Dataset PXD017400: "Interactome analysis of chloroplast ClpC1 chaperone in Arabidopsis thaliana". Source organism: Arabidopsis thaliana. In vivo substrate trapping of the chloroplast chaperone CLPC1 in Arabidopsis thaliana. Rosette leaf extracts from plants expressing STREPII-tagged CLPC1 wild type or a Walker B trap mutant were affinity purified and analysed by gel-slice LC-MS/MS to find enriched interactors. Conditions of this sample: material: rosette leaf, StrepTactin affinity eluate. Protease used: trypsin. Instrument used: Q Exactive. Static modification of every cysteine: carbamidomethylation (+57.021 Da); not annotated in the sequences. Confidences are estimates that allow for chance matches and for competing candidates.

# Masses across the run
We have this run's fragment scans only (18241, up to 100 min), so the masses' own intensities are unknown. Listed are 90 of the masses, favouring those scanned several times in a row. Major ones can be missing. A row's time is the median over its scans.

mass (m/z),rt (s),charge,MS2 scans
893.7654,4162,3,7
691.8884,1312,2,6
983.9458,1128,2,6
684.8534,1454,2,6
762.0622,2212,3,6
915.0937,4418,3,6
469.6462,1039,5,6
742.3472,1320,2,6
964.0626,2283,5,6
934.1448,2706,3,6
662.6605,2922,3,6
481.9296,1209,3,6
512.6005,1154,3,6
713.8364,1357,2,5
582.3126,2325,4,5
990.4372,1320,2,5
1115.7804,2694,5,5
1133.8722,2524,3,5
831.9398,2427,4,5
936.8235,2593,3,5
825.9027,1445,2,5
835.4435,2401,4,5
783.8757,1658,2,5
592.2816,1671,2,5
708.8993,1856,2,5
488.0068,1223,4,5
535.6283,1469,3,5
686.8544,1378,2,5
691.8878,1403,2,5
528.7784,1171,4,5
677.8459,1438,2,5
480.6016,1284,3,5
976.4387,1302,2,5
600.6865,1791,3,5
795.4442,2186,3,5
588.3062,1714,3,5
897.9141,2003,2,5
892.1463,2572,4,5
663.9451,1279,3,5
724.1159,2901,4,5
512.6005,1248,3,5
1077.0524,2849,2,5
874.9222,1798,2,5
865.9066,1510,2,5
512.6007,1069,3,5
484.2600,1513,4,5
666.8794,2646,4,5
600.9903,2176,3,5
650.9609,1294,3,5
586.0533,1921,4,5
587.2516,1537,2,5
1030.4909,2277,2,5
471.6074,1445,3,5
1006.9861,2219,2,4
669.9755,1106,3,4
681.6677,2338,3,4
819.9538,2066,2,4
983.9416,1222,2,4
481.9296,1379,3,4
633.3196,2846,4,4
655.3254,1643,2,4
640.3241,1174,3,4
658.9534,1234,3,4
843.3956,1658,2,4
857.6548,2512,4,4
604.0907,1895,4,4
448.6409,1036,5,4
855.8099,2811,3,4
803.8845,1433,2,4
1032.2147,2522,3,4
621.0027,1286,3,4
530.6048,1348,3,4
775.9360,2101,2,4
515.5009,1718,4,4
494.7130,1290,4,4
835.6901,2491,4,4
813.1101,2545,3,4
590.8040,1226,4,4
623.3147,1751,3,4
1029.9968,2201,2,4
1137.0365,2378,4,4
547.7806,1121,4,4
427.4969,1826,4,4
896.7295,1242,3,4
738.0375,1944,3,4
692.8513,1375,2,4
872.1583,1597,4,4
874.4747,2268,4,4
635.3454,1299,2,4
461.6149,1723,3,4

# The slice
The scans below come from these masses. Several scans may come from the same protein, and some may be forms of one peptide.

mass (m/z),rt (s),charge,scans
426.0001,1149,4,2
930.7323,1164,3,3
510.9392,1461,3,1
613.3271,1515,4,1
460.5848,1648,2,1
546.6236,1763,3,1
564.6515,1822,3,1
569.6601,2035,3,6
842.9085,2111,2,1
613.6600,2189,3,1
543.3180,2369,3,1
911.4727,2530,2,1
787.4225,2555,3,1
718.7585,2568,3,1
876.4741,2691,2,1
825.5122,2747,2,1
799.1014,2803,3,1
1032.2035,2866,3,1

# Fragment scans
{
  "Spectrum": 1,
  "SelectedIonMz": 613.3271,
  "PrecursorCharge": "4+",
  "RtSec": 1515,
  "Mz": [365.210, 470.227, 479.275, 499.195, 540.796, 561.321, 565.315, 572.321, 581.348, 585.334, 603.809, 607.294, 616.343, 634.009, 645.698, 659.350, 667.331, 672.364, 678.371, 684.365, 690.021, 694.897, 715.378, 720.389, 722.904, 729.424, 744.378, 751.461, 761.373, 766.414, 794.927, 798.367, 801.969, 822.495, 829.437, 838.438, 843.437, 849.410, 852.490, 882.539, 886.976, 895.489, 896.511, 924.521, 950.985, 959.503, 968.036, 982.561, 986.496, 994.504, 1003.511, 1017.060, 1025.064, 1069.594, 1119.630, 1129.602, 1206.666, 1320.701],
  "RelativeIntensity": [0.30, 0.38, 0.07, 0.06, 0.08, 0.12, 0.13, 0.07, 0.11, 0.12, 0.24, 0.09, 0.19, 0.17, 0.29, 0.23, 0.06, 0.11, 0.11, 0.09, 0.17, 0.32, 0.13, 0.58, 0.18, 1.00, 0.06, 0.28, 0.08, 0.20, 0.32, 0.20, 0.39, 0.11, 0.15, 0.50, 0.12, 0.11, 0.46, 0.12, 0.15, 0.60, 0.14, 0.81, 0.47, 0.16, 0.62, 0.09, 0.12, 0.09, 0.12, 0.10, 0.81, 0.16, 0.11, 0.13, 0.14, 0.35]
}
Peak identities:
561.321	y5
729.424	y7 +PA
365.210	y7++
694.897	y13++
751.461	y14++ +I
801.969	y15++ +T
852.490	y16++ +T
924.521	y18++ +GS
968.036	y19++ +S
645.698	y19+++
1025.064	y20++ +N
499.195	b4-NH3
470.227	internal PASVD
Best match: WSQNSGSTTIGRPVIHPASVDLK
ID confidence: fairly confident
Protein: Pyrophosphate--fructose 6-phosphate 1-phosphotransferase subunit alpha 2 (PFP-ALPHA2, Q9C9K3)

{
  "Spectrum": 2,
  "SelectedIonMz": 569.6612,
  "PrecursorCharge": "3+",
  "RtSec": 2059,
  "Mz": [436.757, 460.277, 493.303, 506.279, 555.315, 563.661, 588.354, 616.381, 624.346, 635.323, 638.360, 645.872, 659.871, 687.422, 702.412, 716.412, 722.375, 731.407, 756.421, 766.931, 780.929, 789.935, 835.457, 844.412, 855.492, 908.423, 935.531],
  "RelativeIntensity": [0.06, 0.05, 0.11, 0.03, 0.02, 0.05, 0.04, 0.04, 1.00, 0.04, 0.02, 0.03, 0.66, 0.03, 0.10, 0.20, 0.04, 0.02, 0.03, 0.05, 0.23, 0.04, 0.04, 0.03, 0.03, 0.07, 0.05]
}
Peak identities: no assignments
Best match: no confident match

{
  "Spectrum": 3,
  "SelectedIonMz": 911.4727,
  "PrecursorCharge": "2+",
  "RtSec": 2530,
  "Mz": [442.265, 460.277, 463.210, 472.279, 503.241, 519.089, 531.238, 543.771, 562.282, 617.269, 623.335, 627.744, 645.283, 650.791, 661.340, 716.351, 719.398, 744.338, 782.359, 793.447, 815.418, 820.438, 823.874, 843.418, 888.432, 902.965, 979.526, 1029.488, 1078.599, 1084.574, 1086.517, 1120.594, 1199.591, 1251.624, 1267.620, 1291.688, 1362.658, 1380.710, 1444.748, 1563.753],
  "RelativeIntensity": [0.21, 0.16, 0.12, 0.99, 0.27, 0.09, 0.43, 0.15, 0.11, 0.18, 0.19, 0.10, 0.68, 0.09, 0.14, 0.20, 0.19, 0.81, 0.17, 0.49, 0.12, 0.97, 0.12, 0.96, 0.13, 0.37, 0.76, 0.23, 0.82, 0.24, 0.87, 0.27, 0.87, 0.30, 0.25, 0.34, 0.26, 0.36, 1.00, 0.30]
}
Peak identities:
460.277	y4
623.335	y5 +Y
793.447	y7 +GL
979.526	y8 +W
1078.599	y9 +V
1291.688	y11 +NV
820.438	y15++
531.238	b6
645.283	b7 +N
744.338	b8 +V
843.418	b9 +V
1029.488	b10 +W
1086.517	b11 +G
1199.591	b12 +L
1362.658	b13 +Y
442.265	y4-H2O
719.398	y6-NH3
716.351	a8
815.418	a9
902.965	precursor-NH3++
Best match: [Gln->pyro-Glu]-QAPGGHNVVWGLYEALK
ID confidence: confident
Protein: Pyrophosphate--fructose 6-phosphate 1-phosphotransferase subunit alpha 2 (PFP-ALPHA2, Q9C9K3)

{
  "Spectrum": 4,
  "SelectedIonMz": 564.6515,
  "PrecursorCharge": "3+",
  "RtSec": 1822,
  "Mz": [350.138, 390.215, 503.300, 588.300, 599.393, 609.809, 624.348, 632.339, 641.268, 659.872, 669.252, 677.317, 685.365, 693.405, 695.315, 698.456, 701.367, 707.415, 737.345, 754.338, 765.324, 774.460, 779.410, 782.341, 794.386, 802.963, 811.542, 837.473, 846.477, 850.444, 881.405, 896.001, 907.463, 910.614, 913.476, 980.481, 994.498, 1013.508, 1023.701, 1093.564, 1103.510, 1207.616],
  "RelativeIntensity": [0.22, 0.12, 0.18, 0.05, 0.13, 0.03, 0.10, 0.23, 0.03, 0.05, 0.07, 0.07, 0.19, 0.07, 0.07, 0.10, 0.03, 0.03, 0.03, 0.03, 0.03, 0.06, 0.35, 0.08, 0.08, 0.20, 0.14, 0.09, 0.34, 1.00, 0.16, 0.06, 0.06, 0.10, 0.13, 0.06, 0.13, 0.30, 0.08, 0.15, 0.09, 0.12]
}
Peak identities:
599.393	y5
698.456	y6 +V
811.542	y7 +L
910.614	y8 +V
1023.701	y9 +L
774.460	y14++
802.963	y15++ +G
669.252	b7
782.341	b8 +L
881.405	b9 +V
994.498	b10 +L
1093.564	b11 +V
1207.616	b12 +N
765.324	b8-NH3
641.268	a7
846.477	precursor++
Best match: SGGTDNHLVLVNLKPK
ID confidence: fairly confident
Protein: Serine hydroxymethyltransferase 1, mitochondrial (SHM1, Q9SZJ5)

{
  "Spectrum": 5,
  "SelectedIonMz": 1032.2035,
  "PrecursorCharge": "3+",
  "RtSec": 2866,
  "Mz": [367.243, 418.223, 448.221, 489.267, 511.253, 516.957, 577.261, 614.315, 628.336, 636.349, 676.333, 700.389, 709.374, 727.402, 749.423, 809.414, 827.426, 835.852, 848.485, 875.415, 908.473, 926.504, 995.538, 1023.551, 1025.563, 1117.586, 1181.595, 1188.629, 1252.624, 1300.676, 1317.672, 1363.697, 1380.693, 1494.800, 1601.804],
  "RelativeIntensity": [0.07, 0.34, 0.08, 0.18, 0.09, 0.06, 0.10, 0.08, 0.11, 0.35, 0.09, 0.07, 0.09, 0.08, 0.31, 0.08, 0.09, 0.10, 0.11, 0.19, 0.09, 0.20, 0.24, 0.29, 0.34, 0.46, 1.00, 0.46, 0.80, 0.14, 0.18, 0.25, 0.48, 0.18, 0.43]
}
Peak identities:
418.223	y4
489.267	y5 +A
749.423	y7 +LF
848.485	y8 +V
995.538	y9 +M[Oxidation]
1181.595	y11 +GE
1252.624	y12 +A
1380.693	y13 +Q
614.315	b7
727.402	b8 +I
926.504	b10 +AQ
1025.563	b11 +V
1188.629	b12 +Y
1601.804	b16
1117.586	y11-CH4SO
709.374	b8-H2O
908.473	b10-H2O
448.221	internal QVYG
Best match: VVSVGDGIAQVYGLNEIQAGEM[Oxidation]VLFAN[Deamidated]GVK
ID confidence: fairly confident
Protein: ATP synthase subunit alpha, mitochondrial (ATPA, P92549)

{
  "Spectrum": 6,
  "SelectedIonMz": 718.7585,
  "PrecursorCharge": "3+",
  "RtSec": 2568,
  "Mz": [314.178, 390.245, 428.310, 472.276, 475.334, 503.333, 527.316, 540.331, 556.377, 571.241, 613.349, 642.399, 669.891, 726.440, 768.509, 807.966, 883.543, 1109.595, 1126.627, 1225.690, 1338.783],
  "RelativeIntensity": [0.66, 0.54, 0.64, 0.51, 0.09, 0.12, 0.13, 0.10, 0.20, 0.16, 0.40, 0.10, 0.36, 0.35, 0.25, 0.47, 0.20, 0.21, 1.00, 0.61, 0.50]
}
Peak identities:
556.377	y5
883.543	y8 +NNV
1126.627	y10 +NE
1225.690	y11 +V
613.349	y11++
1338.783	y12 +L
669.891	y12++
726.440	y13++ +L
807.966	y14++ +Y
540.331	b5
1109.595	y10-NH3
Best match: ALELIYLLVNENNVKPLAK
ID confidence: fairly confident
Protein: AP-1 complex subunit gamma-2 (At1g60070, Q9ZUI6)

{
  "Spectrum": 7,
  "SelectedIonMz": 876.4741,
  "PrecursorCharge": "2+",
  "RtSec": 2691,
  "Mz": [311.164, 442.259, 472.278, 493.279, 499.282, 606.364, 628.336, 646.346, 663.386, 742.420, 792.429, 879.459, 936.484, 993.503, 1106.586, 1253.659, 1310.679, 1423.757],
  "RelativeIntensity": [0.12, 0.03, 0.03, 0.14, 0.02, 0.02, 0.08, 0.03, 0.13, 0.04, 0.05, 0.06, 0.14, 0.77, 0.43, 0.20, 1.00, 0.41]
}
Peak identities:
493.279	y4
606.364	y5 +L
663.386	y6 +G
792.429	y7 +E
879.459	y8 +S
936.484	y9 +G
993.503	y10 +G
1106.586	y11 +L
1253.659	y12 +F
1310.679	y13 +G
1423.757	y14 +L
742.420	b7-NH3
Best match: NTLLGFLGGSEGLFAQK
ID confidence: confident
Protein: Pyrophosphate--fructose 6-phosphate 1-phosphotransferase subunit alpha 2 (PFP-ALPHA2, Q9C9K3)

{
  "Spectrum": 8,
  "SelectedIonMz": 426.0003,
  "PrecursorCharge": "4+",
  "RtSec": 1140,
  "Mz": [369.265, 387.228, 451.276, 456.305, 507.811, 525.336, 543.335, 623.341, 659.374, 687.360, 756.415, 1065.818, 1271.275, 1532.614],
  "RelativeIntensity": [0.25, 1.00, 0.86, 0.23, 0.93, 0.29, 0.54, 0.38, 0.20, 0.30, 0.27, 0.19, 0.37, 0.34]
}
Peak identities:
387.228	y6++
451.276	y7++ +K
507.811	y8++ +I
543.335	y9++ +A
623.341	y10++ +C
369.265	b3 +RVL
687.360	b6 +SCA
659.374	y5-NH3
756.415	y6-NH3
Best match: RVLSCAIKPTRPFR
ID confidence: fairly confident
Protein: Actin-interacting protein 1-2 (AIP1-2, Q9LV35)

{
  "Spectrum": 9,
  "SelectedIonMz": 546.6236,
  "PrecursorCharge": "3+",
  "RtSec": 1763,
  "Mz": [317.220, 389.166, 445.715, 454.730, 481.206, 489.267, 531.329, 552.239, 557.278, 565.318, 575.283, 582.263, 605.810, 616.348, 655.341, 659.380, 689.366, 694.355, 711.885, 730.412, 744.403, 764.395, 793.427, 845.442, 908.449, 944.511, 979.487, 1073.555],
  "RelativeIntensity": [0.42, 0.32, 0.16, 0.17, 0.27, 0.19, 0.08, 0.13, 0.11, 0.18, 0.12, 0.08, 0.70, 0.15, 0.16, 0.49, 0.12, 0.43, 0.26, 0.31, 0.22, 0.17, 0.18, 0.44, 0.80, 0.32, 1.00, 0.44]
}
Peak identities:
317.220	y3 +IGK
489.267	y5 +GD
659.380	y7 +LG
730.412	y8 +A
845.442	y9 +D
944.511	y10 +V
1073.555	y11 +E
605.810	y12++ +H
655.341	y13++ +V
711.885	y14++ +L
565.318	b5
694.355	b6 +E
793.427	b7 +V
908.449	b8 +D
454.730	b8++
979.487	b9 +A
481.206	internal HEVD
Best match: SQLVHEVDALGGDIGK
ID confidence: confident
Protein: tRNA uridine 5-carboxymethylaminomethyl modification enzyme C-terminal subdomain domain-containing protein (AXX17_At2g08580, A0A178VS88)

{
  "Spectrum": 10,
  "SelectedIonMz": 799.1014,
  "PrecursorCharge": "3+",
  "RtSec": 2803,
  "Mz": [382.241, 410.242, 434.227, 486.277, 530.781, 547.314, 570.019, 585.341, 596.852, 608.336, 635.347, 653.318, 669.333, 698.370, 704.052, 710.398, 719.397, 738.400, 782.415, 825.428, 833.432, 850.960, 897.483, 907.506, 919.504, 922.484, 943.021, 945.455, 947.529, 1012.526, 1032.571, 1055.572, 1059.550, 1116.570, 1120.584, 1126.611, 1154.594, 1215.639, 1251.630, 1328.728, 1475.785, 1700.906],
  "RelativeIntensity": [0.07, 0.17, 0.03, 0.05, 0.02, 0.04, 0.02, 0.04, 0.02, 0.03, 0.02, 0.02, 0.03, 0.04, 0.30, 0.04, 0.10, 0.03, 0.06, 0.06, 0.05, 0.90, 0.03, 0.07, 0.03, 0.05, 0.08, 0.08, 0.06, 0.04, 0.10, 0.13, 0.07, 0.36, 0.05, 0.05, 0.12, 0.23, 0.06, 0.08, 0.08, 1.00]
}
Peak identities:
434.227	y4
547.314	y5 +L
922.484	y8 +FDI
1059.550	y9 +H
1116.570	y10 +G
1215.639	y11 +V
1328.728	y12 +L
1475.785	y13 +F
738.400	y13++
1700.906	y15 +PQ
850.960	y15++
907.506	y16++ +I
943.021	y17++ +A
1055.572	y19++ +PQ
704.052	y19+++
410.242	internal PQAI
585.341	internal PQFLV
Best match: VWPQAIPQFLVGHFDILDTAK
ID confidence: confident
Protein: Protoporphyrinogen oxidase 1, chloroplastic (PPOX1, P55826)

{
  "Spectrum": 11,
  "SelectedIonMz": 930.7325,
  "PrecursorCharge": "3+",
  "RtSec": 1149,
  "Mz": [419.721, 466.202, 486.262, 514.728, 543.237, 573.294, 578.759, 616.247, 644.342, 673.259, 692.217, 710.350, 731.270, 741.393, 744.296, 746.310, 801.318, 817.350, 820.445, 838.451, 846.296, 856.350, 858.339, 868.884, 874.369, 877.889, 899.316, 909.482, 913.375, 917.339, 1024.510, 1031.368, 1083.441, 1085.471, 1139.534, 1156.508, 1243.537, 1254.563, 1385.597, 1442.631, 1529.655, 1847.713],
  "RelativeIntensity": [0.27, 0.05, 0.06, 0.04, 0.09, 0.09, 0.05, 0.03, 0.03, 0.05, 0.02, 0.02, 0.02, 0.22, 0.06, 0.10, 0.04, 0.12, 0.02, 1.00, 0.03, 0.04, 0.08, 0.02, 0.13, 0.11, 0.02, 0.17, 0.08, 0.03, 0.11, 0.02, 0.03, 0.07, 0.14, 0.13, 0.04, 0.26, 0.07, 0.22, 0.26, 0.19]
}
Peak identities: no assignments
Best match: unassigned

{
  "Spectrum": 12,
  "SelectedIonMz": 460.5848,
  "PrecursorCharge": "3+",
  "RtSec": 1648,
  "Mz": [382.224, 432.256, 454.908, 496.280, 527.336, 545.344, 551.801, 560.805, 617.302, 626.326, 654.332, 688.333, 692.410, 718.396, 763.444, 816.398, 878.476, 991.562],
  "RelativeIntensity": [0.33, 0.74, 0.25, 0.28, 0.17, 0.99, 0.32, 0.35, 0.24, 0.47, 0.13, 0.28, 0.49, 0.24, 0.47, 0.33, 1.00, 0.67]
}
Peak identities:
432.256	y3 +KER
545.344	y4 +L
692.410	y5 +F
763.444	y6 +A
382.224	y6++
878.476	y7 +D
991.562	y8 +L
496.280	y8++
560.805	y9++ +E
626.326	y10++ +M
617.302	b5
688.333	b6 +A
527.336	y4-H2O
551.801	y9-H2O++
454.908	precursor-NH3+++
Best match: KMELDAFLKER
ID confidence: confident
Protein: ATP synthase subunit alpha, mitochondrial (ATPA, P92549)

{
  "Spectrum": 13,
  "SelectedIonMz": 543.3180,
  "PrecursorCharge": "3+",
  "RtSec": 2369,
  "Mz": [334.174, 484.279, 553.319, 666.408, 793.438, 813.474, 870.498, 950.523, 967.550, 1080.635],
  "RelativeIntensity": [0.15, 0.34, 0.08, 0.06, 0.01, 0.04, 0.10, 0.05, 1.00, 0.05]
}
Peak identities:
553.319	y4
666.408	y5 +L
813.474	y6 +F
870.498	y7 +G
967.550	y8 +P
484.279	y8++
1080.635	y9 +I
950.523	y8-NH3
Best match: TLGYLIPGFLHLQR
ID confidence: fairly confident
Protein: DEAD-box ATP-dependent RNA helicase 14 (RH14, Q8H136)

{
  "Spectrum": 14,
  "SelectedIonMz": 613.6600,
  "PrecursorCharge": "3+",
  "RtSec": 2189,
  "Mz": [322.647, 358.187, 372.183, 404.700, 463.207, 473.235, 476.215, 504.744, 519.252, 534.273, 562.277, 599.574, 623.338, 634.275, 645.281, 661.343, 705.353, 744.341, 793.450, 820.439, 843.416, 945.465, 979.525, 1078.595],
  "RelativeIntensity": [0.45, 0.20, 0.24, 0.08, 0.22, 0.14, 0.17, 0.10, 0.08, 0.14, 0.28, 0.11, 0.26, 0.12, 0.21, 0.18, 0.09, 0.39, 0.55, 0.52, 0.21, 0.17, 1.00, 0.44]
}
Against scan 3, the neutral mass is about 17.03 Da heavier. Recurring here: scan 3's y5, y7, y8, y9 and y15++.
Peak identities:
623.338	y5
793.450	y7 +GL
979.525	y8 +W
1078.595	y9 +V
820.439	y15++
645.281	b7-NH3
322.647	b7-H2O++
744.341	b8-NH3
372.183	b8-H2O++
843.416	b9-NH3
463.207	internal PGGHN
562.277	internal PGGHNV
Best match: QAPGGHNVVWGLYEALK
ID confidence: fairly confident
Protein: Pyrophosphate--fructose 6-phosphate 1-phosphotransferase subunit alpha 2 (PFP-ALPHA2, Q9C9K3)

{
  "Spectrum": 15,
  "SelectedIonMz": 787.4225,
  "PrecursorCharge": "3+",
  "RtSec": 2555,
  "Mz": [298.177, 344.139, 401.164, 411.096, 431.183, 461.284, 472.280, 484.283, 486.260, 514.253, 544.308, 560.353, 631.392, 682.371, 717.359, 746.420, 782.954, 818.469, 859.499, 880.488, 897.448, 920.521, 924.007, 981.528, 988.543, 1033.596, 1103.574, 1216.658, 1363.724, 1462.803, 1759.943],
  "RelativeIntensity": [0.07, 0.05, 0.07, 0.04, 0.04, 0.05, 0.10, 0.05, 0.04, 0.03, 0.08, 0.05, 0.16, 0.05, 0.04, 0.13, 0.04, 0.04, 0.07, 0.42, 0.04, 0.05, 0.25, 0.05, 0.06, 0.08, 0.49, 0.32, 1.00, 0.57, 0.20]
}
Peak identities:
461.284	y4
560.353	y5 +V
631.392	y6 +A
746.420	y7 +D
859.499	y8 +I
988.543	y9 +E
1103.574	y10 +D
1216.658	y11 +I
1363.724	y12 +F
682.371	y12++
1462.803	y13 +V
1759.943	y16 +PSI
880.488	y16++
924.007	y17++ +S
401.164	b4
514.253	b5 +L
486.260	y9-NH3++
298.177	internal LSP
431.183	internal DDLS
Best match: VADDLSPSIVFIDEIDAVGTKR
ID confidence: confident
Protein: 26S proteasome regulatory subunit 4 homolog A (RPT2A, Q9SZD4) (or a close relative)

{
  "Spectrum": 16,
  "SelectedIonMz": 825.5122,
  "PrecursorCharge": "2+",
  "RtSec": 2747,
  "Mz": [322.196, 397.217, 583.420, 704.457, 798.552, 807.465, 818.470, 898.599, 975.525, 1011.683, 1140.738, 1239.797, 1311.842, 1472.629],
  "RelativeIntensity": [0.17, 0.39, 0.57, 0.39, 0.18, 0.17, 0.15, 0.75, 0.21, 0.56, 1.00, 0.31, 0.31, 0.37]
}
Peak identities:
583.420	y5
898.599	y8 +TTL
1011.683	y9 +L
1140.738	y10 +E
1239.797	y11 +V
704.457	y13++ +PA
Best match: ELPAVELTTLPLILK
ID confidence: fairly confident
Protein: Binding protein (SMEK1, F4JC31)

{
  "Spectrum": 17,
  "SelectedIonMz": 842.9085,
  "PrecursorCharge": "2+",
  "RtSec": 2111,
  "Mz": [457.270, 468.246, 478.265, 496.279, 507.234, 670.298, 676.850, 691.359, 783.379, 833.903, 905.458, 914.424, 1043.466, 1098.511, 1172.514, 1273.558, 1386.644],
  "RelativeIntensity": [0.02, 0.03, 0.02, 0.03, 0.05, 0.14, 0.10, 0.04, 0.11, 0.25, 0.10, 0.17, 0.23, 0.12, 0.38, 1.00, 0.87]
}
Peak identities:
507.234	y4
670.298	y5 +Y
783.379	y6 +L
914.424	y7 +M
1043.466	y8 +E
1172.514	y9 +E
1273.558	y10 +T
1386.644	y11 +I
496.279	b5-NH3
833.903	precursor-H2O++
457.270	internal IITE
Best match: QGIITEEMLYCATR
ID confidence: confident
Protein: Phosphomethylpyrimidine synthase, chloroplastic (THIC, O82392)

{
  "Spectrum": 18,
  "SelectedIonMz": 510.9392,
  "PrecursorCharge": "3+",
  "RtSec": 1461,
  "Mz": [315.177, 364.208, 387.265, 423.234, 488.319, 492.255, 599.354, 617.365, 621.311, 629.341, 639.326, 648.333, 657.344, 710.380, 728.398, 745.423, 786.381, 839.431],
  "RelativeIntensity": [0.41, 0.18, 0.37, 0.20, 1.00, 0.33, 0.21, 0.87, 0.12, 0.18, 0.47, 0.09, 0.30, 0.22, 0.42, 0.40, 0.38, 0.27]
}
Peak identities:
387.265	y3 +LVR
488.319	y4 +T
617.365	y5 +E
745.423	y6 +Q
423.234	b4
657.344	b6 +SF
786.381	b7 +E
599.354	y5-H2O
728.398	y6-NH3
364.208	y6-H2O++
492.255	b5-H2O
639.326	b6-H2O
629.341	a6
Best match: ALHTSFEQETLVR
ID confidence: confident
Protein: AP-1 complex subunit gamma-2 (At1g60070, Q9ZUI6)

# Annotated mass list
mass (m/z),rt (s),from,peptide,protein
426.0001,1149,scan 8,RVLSCAIKPTRPFR,AIP1-2
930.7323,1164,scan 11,no label,-
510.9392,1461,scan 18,ALHTSFEQETLVR,At1g60070
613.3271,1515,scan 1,WSQNSGSTTIGRPVIHPASVDLK,PFP-ALPHA2
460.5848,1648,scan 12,KMELDAFLKER,ATPA
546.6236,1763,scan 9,SQLVHEVDALGGDIGK,tRNA uridine 5-carboxymethylaminomethyl modification enzyme C-terminal subdomain domain-containing protein (A0A178VS88)
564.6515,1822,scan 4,SGGTDNHLVLVNLKPK,SHM1
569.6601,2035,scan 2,no label,-
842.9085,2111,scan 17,QGIITEEMLYCATR,THIC
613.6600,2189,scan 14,QAPGGHNVVWGLYEALK,PFP-ALPHA2
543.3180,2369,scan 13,TLGYLIPGFLHLQR,RH14
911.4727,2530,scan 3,[Gln->pyro-Glu]-QAPGGHNVVWGLYEALK,PFP-ALPHA2
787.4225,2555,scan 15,VADDLSPSIVFIDEIDAVGTKR,RPT2A (or a close relative)
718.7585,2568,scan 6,ALELIYLLVNENNVKPLAK,At1g60070
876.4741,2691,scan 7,NTLLGFLGGSEGLFAQK,PFP-ALPHA2
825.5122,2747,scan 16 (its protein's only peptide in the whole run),ELPAVELTTLPLILK,SMEK1 (rests on one peptide)
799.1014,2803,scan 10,VWPQAIPQFLVGHFDILDTAK,PPOX1
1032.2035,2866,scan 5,VVSVGDGIAQVYGLNEIQAGEM[Oxidation]VLFAN[Deamidated]GVK,ATPA

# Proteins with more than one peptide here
- Scans 1, 3, 7 and 14: 3 peptides of Pyrophosphate--fructose 6-phosphate 1-phosphotransferase subunit alpha 2 (PFP-ALPHA2, Q9C9K3). These scans cover residues 97-113, 119-135 and 493-515 of its 617 residues.
- Scans 5 and 12: 2 peptides of ATP synthase subunit alpha, mitochondrial (ATPA, P92549). These scans cover residues 33-62 and 492-502 of its 507 residues.
- Scans 6 and 18: 2 peptides of AP-1 complex subunit gamma-2 (At1g60070, Q9ZUI6). These scans cover residues 369-387 and 466-478 of its 862 residues.